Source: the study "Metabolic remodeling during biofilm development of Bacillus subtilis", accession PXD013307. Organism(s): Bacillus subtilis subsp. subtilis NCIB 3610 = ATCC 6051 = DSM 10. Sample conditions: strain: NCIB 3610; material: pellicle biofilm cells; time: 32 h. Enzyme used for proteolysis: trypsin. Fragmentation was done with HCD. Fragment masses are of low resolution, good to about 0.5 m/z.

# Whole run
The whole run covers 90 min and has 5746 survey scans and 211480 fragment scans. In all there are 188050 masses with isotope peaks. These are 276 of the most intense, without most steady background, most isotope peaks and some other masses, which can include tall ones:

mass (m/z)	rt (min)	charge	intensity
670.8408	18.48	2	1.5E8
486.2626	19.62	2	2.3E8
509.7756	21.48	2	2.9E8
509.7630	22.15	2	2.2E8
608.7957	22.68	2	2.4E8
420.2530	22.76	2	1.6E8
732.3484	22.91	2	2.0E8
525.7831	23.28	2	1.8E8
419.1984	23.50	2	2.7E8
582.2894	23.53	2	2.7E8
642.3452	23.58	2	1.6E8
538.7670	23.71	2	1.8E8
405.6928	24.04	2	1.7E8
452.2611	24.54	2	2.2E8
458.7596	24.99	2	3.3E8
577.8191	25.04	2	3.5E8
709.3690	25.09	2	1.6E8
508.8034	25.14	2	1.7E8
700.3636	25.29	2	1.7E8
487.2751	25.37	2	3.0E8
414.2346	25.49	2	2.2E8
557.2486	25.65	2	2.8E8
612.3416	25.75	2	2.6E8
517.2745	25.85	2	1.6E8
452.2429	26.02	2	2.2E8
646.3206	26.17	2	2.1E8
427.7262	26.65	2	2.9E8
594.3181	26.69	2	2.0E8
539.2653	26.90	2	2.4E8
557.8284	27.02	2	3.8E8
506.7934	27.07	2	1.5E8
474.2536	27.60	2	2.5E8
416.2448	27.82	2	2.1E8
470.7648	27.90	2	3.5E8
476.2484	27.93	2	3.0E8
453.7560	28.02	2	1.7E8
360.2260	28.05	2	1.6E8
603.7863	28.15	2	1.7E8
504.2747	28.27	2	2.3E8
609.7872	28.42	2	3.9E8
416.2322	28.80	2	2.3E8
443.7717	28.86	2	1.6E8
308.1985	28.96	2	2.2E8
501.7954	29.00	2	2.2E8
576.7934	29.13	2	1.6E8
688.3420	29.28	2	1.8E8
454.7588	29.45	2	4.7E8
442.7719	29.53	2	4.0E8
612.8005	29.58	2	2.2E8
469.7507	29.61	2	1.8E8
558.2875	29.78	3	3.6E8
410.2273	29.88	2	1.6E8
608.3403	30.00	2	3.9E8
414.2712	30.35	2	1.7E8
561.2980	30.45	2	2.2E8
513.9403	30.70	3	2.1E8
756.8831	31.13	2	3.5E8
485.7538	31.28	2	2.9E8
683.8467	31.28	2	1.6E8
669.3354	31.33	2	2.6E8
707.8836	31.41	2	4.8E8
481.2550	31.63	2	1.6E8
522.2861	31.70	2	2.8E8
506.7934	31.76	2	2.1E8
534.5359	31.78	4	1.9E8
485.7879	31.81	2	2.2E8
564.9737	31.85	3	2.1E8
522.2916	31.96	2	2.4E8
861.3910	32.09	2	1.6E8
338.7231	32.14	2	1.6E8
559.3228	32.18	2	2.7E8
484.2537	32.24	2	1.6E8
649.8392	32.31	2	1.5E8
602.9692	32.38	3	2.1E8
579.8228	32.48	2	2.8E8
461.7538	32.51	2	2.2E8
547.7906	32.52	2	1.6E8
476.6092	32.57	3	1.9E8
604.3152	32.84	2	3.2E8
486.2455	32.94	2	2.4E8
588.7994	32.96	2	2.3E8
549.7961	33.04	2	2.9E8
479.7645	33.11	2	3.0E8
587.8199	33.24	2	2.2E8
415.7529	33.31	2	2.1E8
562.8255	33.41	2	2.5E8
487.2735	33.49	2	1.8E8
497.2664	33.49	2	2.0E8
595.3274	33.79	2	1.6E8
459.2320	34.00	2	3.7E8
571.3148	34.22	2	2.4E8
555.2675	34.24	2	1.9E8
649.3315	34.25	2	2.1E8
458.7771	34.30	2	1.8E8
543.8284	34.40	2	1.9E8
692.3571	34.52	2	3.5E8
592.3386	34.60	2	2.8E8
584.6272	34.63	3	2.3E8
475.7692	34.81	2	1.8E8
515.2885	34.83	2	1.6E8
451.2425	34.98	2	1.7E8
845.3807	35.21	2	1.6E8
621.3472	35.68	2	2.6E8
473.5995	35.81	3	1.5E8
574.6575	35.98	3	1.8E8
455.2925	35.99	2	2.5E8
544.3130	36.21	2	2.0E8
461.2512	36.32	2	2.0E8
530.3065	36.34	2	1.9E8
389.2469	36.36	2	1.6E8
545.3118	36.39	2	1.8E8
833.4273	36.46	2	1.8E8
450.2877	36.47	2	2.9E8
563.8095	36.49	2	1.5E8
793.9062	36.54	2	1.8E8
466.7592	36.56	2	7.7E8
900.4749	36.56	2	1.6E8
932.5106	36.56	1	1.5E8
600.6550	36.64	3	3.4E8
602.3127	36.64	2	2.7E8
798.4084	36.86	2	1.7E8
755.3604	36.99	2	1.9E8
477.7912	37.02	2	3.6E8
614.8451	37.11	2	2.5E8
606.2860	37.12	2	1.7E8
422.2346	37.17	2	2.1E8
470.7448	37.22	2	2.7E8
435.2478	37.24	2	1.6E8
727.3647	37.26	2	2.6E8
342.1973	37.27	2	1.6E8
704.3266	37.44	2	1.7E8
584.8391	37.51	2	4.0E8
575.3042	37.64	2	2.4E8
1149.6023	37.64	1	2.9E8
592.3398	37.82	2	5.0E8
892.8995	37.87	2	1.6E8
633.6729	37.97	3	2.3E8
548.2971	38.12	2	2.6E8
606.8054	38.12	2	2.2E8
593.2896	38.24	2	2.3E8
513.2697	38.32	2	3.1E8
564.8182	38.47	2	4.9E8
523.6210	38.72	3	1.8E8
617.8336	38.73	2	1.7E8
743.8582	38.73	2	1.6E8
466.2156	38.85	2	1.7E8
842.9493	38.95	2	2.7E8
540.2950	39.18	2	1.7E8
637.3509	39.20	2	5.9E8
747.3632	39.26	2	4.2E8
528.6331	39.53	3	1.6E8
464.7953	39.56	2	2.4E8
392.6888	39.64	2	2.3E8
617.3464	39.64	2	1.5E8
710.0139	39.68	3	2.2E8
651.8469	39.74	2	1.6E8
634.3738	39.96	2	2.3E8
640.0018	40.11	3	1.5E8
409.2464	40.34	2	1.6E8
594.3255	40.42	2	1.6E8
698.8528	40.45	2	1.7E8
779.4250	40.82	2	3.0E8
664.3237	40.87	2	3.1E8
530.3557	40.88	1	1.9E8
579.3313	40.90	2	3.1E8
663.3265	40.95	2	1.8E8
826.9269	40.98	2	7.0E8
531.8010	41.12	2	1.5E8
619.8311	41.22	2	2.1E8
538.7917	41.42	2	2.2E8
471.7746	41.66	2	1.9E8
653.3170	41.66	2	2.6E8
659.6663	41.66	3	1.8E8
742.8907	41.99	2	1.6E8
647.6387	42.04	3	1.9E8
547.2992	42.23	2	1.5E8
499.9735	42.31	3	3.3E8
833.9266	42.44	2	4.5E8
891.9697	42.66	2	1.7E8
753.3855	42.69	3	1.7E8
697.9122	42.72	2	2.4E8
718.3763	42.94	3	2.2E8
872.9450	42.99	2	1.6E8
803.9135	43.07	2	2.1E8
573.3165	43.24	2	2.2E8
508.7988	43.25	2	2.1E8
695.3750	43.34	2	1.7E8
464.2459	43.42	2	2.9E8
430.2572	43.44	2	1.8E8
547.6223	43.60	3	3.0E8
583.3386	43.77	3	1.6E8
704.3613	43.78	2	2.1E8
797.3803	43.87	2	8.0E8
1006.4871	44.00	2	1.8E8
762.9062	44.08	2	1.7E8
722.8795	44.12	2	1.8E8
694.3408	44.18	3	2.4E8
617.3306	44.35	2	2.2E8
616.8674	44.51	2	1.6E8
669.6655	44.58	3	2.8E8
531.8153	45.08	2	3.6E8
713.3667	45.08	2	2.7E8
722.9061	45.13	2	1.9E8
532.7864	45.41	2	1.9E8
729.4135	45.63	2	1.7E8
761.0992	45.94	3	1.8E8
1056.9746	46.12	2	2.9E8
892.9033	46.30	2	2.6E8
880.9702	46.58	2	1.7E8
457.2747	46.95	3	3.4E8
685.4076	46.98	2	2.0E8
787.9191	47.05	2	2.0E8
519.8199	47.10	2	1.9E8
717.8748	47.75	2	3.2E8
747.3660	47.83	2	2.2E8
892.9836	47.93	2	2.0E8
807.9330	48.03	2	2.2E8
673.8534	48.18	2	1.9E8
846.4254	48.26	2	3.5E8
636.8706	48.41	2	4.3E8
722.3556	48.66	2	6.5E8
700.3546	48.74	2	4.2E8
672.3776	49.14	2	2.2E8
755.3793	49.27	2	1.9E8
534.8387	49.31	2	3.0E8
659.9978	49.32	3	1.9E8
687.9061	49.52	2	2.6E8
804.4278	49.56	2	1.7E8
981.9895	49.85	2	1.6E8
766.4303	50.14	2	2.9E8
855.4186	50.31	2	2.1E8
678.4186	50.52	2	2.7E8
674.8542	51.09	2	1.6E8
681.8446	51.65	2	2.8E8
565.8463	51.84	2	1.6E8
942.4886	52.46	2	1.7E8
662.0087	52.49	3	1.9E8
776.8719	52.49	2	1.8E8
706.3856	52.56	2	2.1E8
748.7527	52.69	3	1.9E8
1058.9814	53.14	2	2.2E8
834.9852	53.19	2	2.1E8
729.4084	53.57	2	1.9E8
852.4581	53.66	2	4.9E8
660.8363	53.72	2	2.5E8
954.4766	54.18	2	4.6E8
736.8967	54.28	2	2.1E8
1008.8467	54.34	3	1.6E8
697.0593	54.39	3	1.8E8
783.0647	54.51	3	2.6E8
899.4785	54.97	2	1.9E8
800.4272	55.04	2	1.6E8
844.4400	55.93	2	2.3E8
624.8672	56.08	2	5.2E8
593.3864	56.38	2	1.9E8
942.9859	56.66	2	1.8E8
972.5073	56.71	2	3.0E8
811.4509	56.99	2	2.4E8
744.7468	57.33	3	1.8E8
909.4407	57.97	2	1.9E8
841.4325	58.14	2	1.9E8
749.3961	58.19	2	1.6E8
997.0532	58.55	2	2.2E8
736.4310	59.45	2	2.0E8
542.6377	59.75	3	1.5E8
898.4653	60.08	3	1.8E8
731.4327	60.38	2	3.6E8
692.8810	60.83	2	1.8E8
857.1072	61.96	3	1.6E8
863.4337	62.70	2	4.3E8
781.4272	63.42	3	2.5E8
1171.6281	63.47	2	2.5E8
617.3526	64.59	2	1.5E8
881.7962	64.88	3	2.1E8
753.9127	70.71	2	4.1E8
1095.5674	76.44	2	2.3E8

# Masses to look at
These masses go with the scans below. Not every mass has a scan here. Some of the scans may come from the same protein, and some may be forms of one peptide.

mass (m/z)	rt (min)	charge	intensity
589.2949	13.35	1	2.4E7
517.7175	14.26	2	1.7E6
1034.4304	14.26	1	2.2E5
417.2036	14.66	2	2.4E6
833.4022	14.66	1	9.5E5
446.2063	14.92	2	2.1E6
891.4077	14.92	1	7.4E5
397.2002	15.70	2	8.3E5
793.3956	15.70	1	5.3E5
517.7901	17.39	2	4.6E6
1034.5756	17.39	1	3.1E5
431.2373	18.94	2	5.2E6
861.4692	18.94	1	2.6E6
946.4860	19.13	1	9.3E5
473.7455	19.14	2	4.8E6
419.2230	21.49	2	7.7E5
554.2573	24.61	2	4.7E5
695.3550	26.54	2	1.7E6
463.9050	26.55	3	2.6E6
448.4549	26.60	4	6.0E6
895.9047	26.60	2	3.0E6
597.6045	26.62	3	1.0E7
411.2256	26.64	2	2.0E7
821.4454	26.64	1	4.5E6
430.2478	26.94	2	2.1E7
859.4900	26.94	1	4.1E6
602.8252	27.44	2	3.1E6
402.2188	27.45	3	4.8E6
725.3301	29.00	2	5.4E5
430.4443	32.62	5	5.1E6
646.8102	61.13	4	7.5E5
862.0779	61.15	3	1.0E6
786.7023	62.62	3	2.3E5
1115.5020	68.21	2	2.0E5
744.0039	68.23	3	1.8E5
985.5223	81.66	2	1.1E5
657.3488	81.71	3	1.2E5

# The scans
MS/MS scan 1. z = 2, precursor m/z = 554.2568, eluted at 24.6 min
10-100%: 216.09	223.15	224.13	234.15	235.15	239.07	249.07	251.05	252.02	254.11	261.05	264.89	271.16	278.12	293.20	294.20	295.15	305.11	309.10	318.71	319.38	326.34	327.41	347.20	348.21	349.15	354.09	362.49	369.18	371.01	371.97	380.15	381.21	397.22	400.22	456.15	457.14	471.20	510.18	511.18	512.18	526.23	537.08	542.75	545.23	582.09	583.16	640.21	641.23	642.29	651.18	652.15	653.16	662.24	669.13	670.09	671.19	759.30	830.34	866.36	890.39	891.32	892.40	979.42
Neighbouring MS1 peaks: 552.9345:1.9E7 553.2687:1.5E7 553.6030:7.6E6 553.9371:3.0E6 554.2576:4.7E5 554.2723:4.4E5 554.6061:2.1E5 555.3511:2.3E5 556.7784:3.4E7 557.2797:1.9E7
Interpreted peaks: y3 +GDR 347.20; y6 +SID 662.24; y7 +P 759.30; y7 2+ 380.15; y8 +A 830.34; b2 +YN 278.12; b3 +A 349.15; b2-NH3 261.05; p-H2O 2+ 545.23
Assignment: YNAPSIDGDR
Confidence in the match: good

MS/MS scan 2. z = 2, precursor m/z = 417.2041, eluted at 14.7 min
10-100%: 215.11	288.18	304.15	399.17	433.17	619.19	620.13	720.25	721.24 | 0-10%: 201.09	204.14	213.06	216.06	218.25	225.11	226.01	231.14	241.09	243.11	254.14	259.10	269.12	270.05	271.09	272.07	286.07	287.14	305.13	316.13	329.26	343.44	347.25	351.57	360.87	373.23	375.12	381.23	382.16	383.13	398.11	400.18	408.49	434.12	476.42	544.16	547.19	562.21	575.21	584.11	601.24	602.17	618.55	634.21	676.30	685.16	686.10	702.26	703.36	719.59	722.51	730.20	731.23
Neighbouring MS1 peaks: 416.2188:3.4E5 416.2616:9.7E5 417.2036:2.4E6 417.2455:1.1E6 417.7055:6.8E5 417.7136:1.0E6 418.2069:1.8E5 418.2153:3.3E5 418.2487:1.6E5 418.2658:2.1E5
Interpreted peaks: y2 +ER 304.15; y3 +E 433.17; y4 +E 562.21; y5 +G 619.19; y6 +T 720.25; b2 +IT 215.11; y2-NH3 287.14; y5-NH3 602.17; y6-H2O 702.26; y3 M+1 434.12; y5 M+1 620.13; y6 M+1 721.24
Assignment: ITGEEER
Confidence in the match: firm

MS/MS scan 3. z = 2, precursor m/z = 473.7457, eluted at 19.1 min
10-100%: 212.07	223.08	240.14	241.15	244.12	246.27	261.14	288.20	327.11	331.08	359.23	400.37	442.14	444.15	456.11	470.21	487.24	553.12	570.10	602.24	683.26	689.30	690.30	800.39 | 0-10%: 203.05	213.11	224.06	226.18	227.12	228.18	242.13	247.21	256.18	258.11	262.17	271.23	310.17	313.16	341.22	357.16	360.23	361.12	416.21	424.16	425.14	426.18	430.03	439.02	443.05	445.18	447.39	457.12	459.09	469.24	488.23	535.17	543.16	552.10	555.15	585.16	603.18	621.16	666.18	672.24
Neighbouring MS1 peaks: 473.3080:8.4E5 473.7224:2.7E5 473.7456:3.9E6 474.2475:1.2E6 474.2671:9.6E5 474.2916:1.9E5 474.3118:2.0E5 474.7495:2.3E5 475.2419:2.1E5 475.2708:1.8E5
Interpreted peaks: y2 +VK 246.27; y3 +L 359.23; y4 +Q 487.24; y4 2+ 244.12; y5 +D 602.24; y6 +S 689.30; b2 +EQ 258.11; y2-H2O 228.18; y3-H2O 341.22; y4-H2O 469.24; y4-NH3 470.21; b2-H2O 240.14; b3-H2O 327.11; b4-H2O 442.14; b5-H2O 570.10; b6-H2O 683.26; b7 or y7-NH3 800.39; y3 M+1 360.23; y4 M+1 488.23; y5 M+1 603.18; y6 M+1 690.30
Assignment: EQSDQLVK
Confidence in the match: firm

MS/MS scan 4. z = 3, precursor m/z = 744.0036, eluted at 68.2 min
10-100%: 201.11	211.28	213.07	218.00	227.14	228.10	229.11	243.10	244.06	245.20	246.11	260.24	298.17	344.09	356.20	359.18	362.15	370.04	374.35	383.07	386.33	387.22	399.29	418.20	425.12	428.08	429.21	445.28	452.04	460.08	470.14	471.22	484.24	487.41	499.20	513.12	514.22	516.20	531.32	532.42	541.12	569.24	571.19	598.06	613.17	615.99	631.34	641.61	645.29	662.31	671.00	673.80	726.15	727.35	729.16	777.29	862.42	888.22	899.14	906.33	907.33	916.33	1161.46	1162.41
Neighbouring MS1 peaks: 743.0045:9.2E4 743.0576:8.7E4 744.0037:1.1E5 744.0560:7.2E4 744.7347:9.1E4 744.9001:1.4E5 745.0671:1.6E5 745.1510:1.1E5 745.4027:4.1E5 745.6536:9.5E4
Interpreted peaks: y3 +QDR 418.20; y4 +L 531.32; y5 +M 662.31; y6 +D 777.29; y7 +E 906.33; b11 2+ 571.19; y7 M+1 907.33
Assignment: GFGGAVC(+57.02)TFDQALEDMLQDR
Confidence in the match: good

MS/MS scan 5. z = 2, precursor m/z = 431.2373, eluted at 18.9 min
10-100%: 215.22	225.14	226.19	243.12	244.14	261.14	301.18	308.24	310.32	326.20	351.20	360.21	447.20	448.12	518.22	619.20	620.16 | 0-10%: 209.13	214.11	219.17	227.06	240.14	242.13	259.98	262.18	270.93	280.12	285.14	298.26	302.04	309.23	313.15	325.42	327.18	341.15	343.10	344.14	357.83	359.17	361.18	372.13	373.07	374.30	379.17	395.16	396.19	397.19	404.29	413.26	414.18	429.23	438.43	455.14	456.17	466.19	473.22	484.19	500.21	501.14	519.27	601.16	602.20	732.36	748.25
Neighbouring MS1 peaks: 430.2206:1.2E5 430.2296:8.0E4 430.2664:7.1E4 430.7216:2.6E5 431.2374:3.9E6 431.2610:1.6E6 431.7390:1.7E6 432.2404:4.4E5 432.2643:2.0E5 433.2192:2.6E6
Interpreted peaks: y2 +NK 261.14; y3 +V 360.21; y4 +S 447.20; y5 +A 518.22; y6 +T 619.20; y6 2+ 310.32; y7 +I 732.36; b2 +EI 243.12; y2-NH3 244.14; y4-H2O 429.23; y5-H2O 500.21; b2-H2O 225.14; b3-H2O 326.20; b5-H2O 484.19; a2 or y4-H2O 2+ 215.22; y3 M+1 361.18; y4 M+1 448.12; y5 M+1 519.27; y6 M+1 620.16
Assignment: EITASVNK
Confidence in the match: firm

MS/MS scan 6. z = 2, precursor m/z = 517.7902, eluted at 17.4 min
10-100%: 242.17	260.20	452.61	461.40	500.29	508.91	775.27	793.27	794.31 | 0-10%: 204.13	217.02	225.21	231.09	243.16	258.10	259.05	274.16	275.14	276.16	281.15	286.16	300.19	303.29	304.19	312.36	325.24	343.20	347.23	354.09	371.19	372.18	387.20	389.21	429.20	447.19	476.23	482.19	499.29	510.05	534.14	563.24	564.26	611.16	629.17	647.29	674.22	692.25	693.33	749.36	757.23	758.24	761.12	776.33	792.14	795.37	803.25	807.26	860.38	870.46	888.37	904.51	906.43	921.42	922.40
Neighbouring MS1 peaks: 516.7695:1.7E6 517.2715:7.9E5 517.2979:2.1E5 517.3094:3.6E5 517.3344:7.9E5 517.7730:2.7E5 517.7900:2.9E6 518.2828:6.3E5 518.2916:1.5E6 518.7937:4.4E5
Interpreted peaks: y2 +LK 260.20; y3 +S 347.23; y4 +E 476.23; y5 +S 563.24; y6 +E 692.25; y7 +T 793.27; y8 +K 921.42; y8 2+ 461.40; b2 +IK 242.17; b3 +T 343.20; b7 775.27; b2-NH3 225.21; b7-H2O 757.23; p-H2O 2+ 508.91; y5 M+1 564.26; y6 M+1 693.33; y7 M+1 794.31; y8 M+1 922.40
Assignment: IKTESESLK
Confidence in the match: firm

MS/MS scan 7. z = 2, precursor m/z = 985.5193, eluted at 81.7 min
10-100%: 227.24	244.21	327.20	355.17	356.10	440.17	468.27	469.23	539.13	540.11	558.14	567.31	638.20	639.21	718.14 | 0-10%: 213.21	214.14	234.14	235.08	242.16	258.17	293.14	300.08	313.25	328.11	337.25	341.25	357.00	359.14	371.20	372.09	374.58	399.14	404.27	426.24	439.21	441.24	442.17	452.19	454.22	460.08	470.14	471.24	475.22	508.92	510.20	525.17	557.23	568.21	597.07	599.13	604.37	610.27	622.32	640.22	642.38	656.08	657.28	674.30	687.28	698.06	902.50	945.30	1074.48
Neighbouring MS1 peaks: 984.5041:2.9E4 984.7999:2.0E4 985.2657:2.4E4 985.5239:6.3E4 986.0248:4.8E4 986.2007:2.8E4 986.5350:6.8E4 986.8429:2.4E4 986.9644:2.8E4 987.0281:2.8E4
Interpreted peaks: y2 +SK 234.14; y4 +GI 404.27; y5 +A 475.22; y6 +E 604.37; b2 +PE 227.24; b3 +Q 355.17; b4 +I 468.27; b5 +V 567.31; b3-H2O 337.25; a3 327.20; a4 440.17; a6 610.27; b6 or y12 2+ 638.20; b3 M+1 356.10; b4 M+1 469.23
Assignment: PEQIVAGAMELLNEAGISK
Confidence in the match: firm

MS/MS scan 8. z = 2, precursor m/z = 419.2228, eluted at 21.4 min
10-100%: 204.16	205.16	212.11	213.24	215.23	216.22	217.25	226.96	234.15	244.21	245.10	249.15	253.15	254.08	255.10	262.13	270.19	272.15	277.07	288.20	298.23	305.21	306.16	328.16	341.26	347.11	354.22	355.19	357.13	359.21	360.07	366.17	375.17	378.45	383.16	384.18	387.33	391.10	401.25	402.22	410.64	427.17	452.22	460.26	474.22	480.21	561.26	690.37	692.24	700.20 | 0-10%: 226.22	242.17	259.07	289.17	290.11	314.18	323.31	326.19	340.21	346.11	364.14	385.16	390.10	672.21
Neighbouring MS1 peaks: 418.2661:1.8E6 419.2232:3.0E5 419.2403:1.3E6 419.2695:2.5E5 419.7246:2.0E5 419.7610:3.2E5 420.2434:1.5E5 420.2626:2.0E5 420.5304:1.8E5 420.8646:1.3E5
Interpreted peaks: y2 +SK 234.15; y3 +I 347.11; y4 +I 460.26; y5 +T 561.26; y6 +E 690.37; b2 +M(+15.99)E 277.07; b2-H2O 259.07; a2 249.15
Assignment: M(+15.99)ETIISK
Confidence in the match: firm

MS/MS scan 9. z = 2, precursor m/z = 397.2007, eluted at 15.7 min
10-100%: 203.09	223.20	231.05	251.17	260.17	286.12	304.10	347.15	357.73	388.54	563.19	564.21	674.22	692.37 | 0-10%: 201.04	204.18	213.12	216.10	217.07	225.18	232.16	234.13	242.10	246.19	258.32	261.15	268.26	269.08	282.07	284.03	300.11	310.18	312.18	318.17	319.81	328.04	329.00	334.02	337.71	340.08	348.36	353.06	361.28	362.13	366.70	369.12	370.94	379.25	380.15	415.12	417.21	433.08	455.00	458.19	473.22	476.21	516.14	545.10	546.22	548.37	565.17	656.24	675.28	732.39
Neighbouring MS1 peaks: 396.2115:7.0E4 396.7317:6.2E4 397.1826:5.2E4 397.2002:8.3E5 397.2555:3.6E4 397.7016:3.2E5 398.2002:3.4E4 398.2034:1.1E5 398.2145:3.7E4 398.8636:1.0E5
Relative to scan 6, the neutral mass is about 241.18 Da lighter. The peaks in common include that scan's y2, y3, y4, y5 and y6.
Interpreted peaks: y2 +LK 260.17; y3 +S 347.15; y4 +E 476.21; y5 +S 563.19; y6 +E 692.37; b2 +TE 231.05; b3 +S 318.17; y2-H2O 242.10; y4-H2O 458.19; y6-H2O 674.22; b2-H2O 213.12; a2 203.09; y5 M+1 564.21
Assignment: TESESLK
Confidence in the match: good

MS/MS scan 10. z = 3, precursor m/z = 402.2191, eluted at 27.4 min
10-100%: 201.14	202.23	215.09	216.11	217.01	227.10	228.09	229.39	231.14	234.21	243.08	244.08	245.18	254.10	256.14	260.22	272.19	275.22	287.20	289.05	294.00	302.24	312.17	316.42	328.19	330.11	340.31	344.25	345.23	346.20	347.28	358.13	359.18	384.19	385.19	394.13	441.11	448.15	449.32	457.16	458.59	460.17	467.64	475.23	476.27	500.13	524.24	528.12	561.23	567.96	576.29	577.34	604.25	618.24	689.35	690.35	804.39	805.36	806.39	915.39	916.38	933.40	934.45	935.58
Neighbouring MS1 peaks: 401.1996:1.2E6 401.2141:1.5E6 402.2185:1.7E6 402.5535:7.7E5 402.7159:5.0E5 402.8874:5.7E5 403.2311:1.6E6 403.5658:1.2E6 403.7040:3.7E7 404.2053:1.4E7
Interpreted peaks: y2 +KK 275.22; y3 +A 346.20; y4 +E 475.23; y5 +T 576.29; y6 +L 689.35; y6 2+ 345.23; y7 +D 804.39; y8 +E 933.40; y8 2+ 467.64; y9 2+ +L 524.24; b3 +ASL 272.19; y3-H2O 328.19; y8-NH3 916.38; b3-H2O 254.10; y4 M+1 476.27; y5 M+1 577.34; y6 M+1 690.35
Assignment: ASLEDLTEAKK
Confidence in the match: firm

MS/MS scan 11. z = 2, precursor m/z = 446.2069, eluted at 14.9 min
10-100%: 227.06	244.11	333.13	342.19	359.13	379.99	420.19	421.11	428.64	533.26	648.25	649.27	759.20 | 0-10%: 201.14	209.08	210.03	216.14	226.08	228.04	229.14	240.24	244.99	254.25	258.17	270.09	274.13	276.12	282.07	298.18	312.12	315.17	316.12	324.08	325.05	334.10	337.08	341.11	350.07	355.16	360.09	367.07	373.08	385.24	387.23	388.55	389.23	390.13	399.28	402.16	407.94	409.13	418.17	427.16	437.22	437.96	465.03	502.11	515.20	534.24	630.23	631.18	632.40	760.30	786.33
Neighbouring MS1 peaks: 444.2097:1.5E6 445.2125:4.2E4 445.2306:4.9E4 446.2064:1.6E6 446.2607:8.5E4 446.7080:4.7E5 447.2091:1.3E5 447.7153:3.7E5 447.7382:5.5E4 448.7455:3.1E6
Interpreted peaks: y2 +EK 276.12; y3 +G 333.13; y4 +S 420.19; y5 +I 533.26; y6 +D 648.25; b2 +DQ 244.11; b3 +D 359.13; y3-H2O 315.17; y4-H2O 402.16; b2-H2O 226.08; b2-NH3 227.06; b3-H2O 341.11; b3-NH3 342.19; a2 216.14; b3 M+1 360.09; y4 M+1 421.11; y5 M+1 534.24; y6 M+1 649.27
Assignment: DQDISGEK
Confidence in the match: firm

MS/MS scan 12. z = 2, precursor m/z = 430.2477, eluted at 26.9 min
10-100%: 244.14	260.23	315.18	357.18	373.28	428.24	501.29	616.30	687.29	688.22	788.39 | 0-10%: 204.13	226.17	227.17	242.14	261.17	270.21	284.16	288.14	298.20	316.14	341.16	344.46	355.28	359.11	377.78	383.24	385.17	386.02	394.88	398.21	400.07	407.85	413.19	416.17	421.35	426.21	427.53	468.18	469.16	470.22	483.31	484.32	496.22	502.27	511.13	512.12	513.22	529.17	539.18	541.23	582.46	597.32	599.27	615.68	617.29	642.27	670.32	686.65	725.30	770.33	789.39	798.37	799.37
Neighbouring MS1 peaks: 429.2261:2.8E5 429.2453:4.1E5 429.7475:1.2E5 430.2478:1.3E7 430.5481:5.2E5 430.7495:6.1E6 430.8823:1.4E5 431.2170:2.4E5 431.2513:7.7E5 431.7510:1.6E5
Interpreted peaks: y2 +LK 260.23; y3 +L 373.28; y4 +Q 501.29; y5 +D 616.30; y6 +A 687.29; y7 +T 788.39; b3 +ATA 244.14; y2-H2O 242.14; y3-H2O 355.28; y4-H2O 483.31; y4-NH3 484.32; y5-NH3 599.27; y7-H2O 770.33; b3-H2O 226.17; b5-NH3 470.22; p-H2O 2+ 421.35; y4 M+1 502.27; y5 M+1 617.29; y6 M+1 688.22; y7 M+1 789.39
Assignment: ATADQLLK
Confidence in the match: firm

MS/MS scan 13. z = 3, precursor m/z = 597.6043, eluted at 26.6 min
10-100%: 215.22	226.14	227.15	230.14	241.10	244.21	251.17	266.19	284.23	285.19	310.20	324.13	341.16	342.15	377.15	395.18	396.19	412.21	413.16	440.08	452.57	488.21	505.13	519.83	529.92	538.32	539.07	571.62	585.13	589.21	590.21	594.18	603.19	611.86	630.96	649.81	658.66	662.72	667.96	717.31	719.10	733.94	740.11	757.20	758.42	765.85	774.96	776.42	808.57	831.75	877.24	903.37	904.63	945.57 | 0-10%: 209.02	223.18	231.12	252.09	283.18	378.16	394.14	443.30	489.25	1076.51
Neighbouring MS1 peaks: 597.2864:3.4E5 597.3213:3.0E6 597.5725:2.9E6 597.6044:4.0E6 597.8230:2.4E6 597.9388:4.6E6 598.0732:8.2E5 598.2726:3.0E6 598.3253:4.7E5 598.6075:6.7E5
Interpreted peaks: y2 +HK 284.23; y4 +GF 488.21; y5 +T 589.21; y7 +KW 903.37; y7 2+ 452.57; y9 2+ +GD 538.32; y10 2+ +E 603.19; y12 2+ +VE 717.31; y14 2+ +ND 831.75; b2 +EN 244.21; y2-H2O 266.19; b4-H2O 440.08; y4 M+1 489.25; y5 M+1 590.21
Assignment: ENDVEEGDKWTGFHK
Confidence in the match: firm

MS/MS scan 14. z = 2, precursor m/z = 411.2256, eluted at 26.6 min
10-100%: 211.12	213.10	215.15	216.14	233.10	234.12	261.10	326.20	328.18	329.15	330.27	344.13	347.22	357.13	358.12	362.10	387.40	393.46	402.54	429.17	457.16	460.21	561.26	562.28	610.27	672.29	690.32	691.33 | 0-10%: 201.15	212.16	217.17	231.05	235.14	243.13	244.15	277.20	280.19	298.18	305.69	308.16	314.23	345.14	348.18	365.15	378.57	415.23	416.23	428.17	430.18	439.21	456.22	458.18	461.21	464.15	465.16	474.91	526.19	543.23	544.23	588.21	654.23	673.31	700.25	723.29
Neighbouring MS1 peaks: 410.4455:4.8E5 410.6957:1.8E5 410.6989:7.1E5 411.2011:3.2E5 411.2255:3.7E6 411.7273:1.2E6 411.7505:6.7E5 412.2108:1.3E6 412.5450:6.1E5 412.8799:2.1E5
Against scan 8, the neutral mass is about 15.99 Da lighter. The peaks in common include scan 8's y2, y3, y4, y5 and y6. Shifted by that mass: that scan's b2 to 261.10.
Interpreted peaks: y2 +SK 234.12; y3 +I 347.22; y4 +I 460.21; y5 +T 561.26; y6 +E 690.32; b2 +ME 261.10; b3 +T 362.10; b5 +II 588.21; y3-H2O 329.15; y5-H2O 543.23; b2-H2O 243.13; b3-H2O 344.13; b4-H2O 457.16; a2 233.10; b4-H2O M+1 458.18; y4 M+1 461.21; y5 M+1 562.28; y6 M+1 691.33
Assignment: METIISK
Confidence in the match: firm

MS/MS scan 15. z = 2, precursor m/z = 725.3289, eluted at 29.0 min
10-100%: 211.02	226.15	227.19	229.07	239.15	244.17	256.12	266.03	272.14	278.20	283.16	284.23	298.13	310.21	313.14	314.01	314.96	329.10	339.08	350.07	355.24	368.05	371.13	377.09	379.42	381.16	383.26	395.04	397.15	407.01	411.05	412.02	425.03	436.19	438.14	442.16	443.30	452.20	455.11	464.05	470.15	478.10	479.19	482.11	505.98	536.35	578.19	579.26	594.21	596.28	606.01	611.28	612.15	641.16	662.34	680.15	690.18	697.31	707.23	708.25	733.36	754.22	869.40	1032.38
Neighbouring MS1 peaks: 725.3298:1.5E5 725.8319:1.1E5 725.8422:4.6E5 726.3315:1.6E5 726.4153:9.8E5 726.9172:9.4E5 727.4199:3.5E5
Interpreted peaks: y3 +TTR 377.09; y4 +T 478.10; y5 +Y 641.16; y6 +I 754.22; y7 +D 869.40; y8 +Y 1032.38
Assignment: SDGGTYDIYTTTR
Confidence in the match: tentative
Could also be: SDGGTYDLYTTTR (tentative)
These differ only by I and L, which have the same mass.

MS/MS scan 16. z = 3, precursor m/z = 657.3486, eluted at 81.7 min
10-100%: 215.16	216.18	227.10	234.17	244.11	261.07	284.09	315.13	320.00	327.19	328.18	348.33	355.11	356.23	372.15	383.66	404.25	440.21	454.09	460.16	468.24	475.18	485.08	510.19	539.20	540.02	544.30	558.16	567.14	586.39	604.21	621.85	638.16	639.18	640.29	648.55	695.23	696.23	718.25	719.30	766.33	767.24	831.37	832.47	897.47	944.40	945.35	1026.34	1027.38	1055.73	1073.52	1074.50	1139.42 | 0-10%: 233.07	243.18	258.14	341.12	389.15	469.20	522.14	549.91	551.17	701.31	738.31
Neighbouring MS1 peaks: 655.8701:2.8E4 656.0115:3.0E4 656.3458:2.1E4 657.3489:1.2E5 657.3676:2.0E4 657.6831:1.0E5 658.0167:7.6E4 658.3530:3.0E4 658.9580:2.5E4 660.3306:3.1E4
The same neutral mass as scan 7, in a different charge state and at about the same time. Recurring here: that scan's b2, b3, b4, b5, y2, y4, y5 and y6.
Interpreted peaks: y2 +SK 234.17; y4 +GI 404.25; y5 +A 475.18; y6 +E 604.21; y7 +N 718.25; y8 +L 831.37; y9 +L 944.40; y10 +E 1073.52; b2 +PE 227.10; b3 +Q 355.11; b4 +I 468.24; b5 +V 567.14; b7 +AG 695.23; b8 +A 766.33; b9 +M 897.47; b10 +E 1026.34; b11 +L 1139.42; b9-H2O 2+ or a4 440.21; b6 or y12 2+ 638.16; b3 M+1 356.23; b4 M+1 469.20; b7 M+1 696.23; y7 M+1 719.30; b8 M+1 767.24; y8 M+1 832.47; y9 M+1 945.35; b10 M+1 1027.38; y10 M+1 1074.50
Assignment: PEQIVAGAMELLNEAGISK
Confidence in the match: firm

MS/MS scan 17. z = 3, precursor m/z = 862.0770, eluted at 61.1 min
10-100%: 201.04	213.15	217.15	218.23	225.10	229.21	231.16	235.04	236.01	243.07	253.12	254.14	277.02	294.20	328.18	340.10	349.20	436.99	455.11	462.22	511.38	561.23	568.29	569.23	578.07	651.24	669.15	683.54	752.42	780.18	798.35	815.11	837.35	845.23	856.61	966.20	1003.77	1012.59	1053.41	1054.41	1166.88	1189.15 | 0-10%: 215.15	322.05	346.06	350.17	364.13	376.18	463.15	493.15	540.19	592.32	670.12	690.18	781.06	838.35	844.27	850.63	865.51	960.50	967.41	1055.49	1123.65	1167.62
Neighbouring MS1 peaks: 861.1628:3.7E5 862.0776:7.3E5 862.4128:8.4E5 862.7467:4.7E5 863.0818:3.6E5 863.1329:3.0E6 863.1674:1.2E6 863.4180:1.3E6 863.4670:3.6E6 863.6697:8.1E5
Interpreted peaks: y2 +AK 218.23; y3 +M 349.20; y4 +L 462.22; y5 +V 561.23; y7 +FE 837.35; y9 +SE 1053.41; y20 2+ 1166.88; b2 +DH 253.12; b3 +S 340.10; b4 +D 455.11; b5 +L 568.29; b7 +TE 798.35; b17 2+ 1012.59; b2-H2O 235.04; b3-H2O 322.05; b6-H2O 651.24; b15-H2O 2+ 865.51; a2 225.10; a5 or b14 3+ 540.19; y3 M+1 350.17; y4 M+1 463.15; b5 M+1 569.23; y7 M+1 838.35; y9 M+1 1054.41
Assignment: DHSDLTEKLDTEFSEFEVLMAK
Confidence in the match: firm

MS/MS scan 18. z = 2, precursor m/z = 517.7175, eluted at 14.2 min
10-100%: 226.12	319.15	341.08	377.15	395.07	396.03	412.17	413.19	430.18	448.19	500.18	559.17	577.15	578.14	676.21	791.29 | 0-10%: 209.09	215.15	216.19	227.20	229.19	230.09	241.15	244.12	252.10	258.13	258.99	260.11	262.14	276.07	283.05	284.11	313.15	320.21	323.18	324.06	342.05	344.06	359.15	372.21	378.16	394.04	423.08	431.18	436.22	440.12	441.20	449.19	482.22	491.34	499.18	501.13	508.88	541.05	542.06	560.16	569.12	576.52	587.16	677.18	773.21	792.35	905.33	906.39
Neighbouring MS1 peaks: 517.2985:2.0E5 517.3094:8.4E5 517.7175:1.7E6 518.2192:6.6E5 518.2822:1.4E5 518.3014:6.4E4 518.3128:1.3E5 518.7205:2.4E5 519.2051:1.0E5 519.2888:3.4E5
Interpreted peaks: y2 +DK 262.14; y3 +G 319.15; y4 +E 448.19; y5 +E 577.15; y6 +V 676.21; y7 +D 791.29; y8 +N 905.33; b3 +END 359.15; b5 +VE 587.16; b2-H2O 226.12; b3-H2O 341.08; b4-H2O 440.12; b5-H2O 569.12; y4-H2O or a4 430.18; y4 M+1 449.19; y5 M+1 578.14; y6 M+1 677.18; y7 M+1 792.35; y8 M+1 906.39
Assignment: ENDVEEGDK
Confidence in the match: firm

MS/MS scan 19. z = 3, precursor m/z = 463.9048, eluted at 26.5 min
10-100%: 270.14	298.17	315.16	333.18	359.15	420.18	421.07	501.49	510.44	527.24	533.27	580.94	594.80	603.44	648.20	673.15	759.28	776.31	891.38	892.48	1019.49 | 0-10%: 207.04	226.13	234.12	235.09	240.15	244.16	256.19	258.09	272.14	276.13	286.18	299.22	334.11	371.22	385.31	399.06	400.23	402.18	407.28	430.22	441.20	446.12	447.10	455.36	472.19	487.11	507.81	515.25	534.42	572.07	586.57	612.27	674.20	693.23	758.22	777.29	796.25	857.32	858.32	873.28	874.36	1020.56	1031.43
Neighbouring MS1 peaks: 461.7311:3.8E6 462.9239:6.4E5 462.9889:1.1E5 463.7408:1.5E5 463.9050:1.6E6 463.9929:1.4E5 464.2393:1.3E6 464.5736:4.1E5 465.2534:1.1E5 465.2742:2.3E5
Relative to scan 11, this peptide measures about 498.29 Da heavier. Recurring here: that scan's y2, y3, y4, y5 and y6. Shifted by that mass: scan 11's b3 to 857.32 (b7 here).
Interpreted peaks: y2 +EK 276.13; y3 +G 333.18; y4 +S 420.18; y5 +I 533.27; y6 +D 648.20; y7 +Q 776.31; y8 +D 891.38; y8 2+ 446.12; y9 +K 1019.49; y9 2+ 510.44; y10 2+ +W 603.44; b3 +AIW 371.22; b7 857.32; y2-H2O 258.09; y3-H2O 315.16; y4-H2O 402.18; y5-H2O 515.25; y7-NH3 759.28; y4 M+1 421.07; y5 M+1 534.42; y7 M+1 777.29; b7 M+1 858.32; y8 M+1 892.48; y9 M+1 1020.56
Assignment: AIWKDQDISGEK
Confidence in the match: firm

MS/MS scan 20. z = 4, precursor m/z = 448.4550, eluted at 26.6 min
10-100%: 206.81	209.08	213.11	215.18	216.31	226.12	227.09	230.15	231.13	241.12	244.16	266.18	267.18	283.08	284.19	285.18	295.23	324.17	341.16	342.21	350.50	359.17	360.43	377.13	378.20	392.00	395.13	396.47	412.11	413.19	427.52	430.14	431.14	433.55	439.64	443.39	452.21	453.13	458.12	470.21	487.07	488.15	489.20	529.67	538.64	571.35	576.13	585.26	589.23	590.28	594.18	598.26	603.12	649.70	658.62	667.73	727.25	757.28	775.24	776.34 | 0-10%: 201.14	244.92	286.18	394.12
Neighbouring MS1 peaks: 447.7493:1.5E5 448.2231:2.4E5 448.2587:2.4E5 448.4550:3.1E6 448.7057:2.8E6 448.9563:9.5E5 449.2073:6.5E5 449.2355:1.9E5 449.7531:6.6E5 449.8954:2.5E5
The same neutral mass as scan 13, at another charge and at about the same time. Recurring here: that scan's b2, y2, y4, y5, y7 2+, y9 2+ and y10 2+.
Interpreted peaks: y2 +HK 284.19; y3 +F 431.14; y4 +G 488.15; y5 +T 589.23; y6 +W 775.24; y7 2+ +K 452.21; y9 2+ +GD 538.64; y10 2+ +E 603.12; y11 2+ +E 667.73; b2 +EN 244.16; b4 +DV 458.12; y2-H2O 266.18; y4-H2O 470.21; y6-H2O 757.28; b3 or y9 3+ 359.17; y4 M+1 489.20; y5 M+1 590.28; y6 M+1 776.34
Assignment: ENDVEEGDKWTGFHK
Confidence in the match: firm

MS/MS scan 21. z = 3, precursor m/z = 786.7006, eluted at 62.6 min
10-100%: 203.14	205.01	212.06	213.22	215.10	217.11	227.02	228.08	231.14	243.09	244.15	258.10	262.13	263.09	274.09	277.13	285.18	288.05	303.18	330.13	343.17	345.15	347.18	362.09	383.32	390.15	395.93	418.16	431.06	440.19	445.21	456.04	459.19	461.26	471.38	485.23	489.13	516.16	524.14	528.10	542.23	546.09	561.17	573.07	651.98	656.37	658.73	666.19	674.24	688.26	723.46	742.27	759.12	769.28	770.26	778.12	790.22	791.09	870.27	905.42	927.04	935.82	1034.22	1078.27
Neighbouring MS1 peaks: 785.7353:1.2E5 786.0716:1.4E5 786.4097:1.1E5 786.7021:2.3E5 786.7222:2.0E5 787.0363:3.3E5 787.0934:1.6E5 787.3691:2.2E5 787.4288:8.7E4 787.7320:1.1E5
Against scan 4, this peptide measures about 128.09 Da heavier. Moved by the same mass: scan 4's y3 to 546.09 (y4 here), y5 to 790.22 (y6 here), y6 to 905.42 (y7 here), y7 to 1034.22 (y8 here).
Interpreted peaks: y2 +RK 303.18; y3 +D 418.16; y4 +Q 546.09; y5 2+ +L 330.13; y6 +M 790.22; y7 +D 905.42; y8 +E 1034.22; y11 2+ +QAL 674.24; y15 2+ 935.82; b2 +GF 205.01; b3 +G 262.13; b5 +GA 390.15; b6 +V 489.13; y2-H2O 285.18
Assignment: GFGGAVC(+57.02)TFDQALEDMLQDRK
Confidence in the match: firm

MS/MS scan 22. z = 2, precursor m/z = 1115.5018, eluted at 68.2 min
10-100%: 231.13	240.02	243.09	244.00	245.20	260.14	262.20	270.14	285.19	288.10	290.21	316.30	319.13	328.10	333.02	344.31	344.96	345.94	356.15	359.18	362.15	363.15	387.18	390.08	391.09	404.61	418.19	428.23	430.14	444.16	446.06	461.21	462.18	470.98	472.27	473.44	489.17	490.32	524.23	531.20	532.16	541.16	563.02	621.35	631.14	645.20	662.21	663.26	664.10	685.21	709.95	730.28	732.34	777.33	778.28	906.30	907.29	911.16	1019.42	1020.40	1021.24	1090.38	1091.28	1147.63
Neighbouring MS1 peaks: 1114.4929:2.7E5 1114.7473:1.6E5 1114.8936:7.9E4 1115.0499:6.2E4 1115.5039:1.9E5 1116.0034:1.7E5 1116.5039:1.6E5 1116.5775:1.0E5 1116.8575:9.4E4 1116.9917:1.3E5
Same neutral mass as scan 4, in a different charge state and at about the same time. Shared peaks include scan 4's y3, y4, y5, y6 and y7.
Interpreted peaks: y2 +DR 290.21; y3 +Q 418.19; y4 +L 531.20; y5 +M 662.21; y6 +D 777.33; y7 +E 906.30; y8 +L 1019.42; y9 +A 1090.38; b4 319.13; b5 +A 390.08; b6 +V 489.17; y5-NH3 645.20; b3-H2O 244.00; b7-H2O 631.14; a5 362.15; a6 461.21; y4 M+1 532.16; y5 M+1 663.26; y6 M+1 778.28; y7 M+1 907.29
Assignment: GFGGAVC(+57.02)TFDQALEDMLQDR
Confidence in the match: firm

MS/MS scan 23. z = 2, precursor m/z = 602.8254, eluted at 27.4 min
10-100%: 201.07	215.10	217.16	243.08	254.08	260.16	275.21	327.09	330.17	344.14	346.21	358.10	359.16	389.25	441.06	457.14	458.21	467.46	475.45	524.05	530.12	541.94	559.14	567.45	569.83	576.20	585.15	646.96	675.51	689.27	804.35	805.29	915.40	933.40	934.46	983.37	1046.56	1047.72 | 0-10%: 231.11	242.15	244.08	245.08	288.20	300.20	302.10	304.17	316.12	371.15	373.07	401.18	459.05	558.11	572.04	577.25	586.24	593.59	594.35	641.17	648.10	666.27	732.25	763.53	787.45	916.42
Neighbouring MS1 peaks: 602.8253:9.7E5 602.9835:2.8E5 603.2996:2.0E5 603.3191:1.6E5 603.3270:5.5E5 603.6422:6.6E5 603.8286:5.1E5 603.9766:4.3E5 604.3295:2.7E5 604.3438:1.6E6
Same neutral mass as scan 10, in a different charge state and at about the same time. The peaks in common include that scan's y2, y3, y5, y6, y7, y8 and y9 2+.
Interpreted peaks: y2 +KK 275.21; y3 +A 346.21; y5 +TE 576.20; y6 +L 689.27; y7 +D 804.35; y8 +E 933.40; y9 +L 1046.56; y9 2+ 524.05; y10 2+ +S 567.45; b4 401.18; y8-H2O 915.40; b3-H2O 254.08; a4 373.07; y4-NH3 or y8-H2O 2+ 458.21; y5 M+1 577.25; y7 M+1 805.29; y8 M+1 934.46; y9 M+1 1047.72
Assignment: ASLEDLTEAKK
Confidence in the match: firm

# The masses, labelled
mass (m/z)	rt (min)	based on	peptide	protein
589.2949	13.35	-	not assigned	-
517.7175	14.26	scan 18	ENDVEEGDK	efeM
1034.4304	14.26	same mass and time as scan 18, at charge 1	ENDVEEGDK	efeM
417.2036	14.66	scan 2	ITGEEER	efeM
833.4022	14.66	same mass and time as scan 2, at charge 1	ITGEEER	efeM
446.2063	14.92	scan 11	DQDISGEK	efeM
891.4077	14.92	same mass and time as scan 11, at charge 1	DQDISGEK	efeM
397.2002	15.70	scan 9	TESESLK	efeM
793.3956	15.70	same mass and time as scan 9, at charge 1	TESESLK	efeM
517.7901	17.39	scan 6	IKTESESLK	efeM
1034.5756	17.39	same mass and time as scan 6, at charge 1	IKTESESLK	efeM
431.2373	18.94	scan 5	EITASVNK	efeM
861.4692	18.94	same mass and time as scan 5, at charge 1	EITASVNK	efeM
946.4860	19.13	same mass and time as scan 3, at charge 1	EQSDQLVK	efeM
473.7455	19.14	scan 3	EQSDQLVK	efeM
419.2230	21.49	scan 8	M(+15.99)ETIISK	efeM
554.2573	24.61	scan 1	YNAPSIDGDR	xynA
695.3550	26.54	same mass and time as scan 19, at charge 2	AIWKDQDISGEK	efeM
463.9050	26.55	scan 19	AIWKDQDISGEK	efeM
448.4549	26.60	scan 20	ENDVEEGDKWTGFHK	efeM
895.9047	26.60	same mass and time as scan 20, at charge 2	ENDVEEGDKWTGFHK	efeM
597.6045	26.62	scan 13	ENDVEEGDKWTGFHK	efeM
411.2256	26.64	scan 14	METIISK	efeM
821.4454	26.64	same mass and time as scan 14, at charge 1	METIISK	efeM
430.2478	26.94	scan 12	ATADQLLK	efeM
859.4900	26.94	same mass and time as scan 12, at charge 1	ATADQLLK	efeM
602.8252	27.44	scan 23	ASLEDLTEAKK	efeM
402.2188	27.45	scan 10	ASLEDLTEAKK	efeM
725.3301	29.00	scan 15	SDGGTYDIYTTTR (I or L uncertain)	xynA
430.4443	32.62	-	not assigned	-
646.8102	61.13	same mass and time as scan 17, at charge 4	DHSDLTEKLDTEFSEFEVLMAK	efeM
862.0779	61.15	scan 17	DHSDLTEKLDTEFSEFEVLMAK	efeM
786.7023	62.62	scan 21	GFGGAVC(+57.02)TFDQALEDMLQDRK	cutR
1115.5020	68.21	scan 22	GFGGAVC(+57.02)TFDQALEDMLQDR	cutR
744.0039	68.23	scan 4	GFGGAVC(+57.02)TFDQALEDMLQDR	cutR
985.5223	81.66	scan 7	PEQIVAGAMELLNEAGISK	efeM
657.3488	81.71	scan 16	PEQIVAGAMELLNEAGISK	efeM

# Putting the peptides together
- Scans 1 and 15: 2 peptides of Endo-1,4-beta-xylanase A (xynA, P18429). These scans cover residues 128-150 of its 213 residues.
- Scans 2, 3, 5, 6, 7, 8, 9, 10, 11, 12, 13, 14, 16, 17, 18, 19, 20 and 23: 14 peptides of Iron uptake system component EfeM (efeM, P39596). These scans cover residues 42-56, 119-138, 160-167, 216-230, 234-253, 269-294 and 324-345 of its 385 residues.
- Scans 4, 21 and 22: 2 peptides of HTH-type transcriptional repressor CutR (cutR, P94433). These scans cover residues 162-182 of its 190 residues.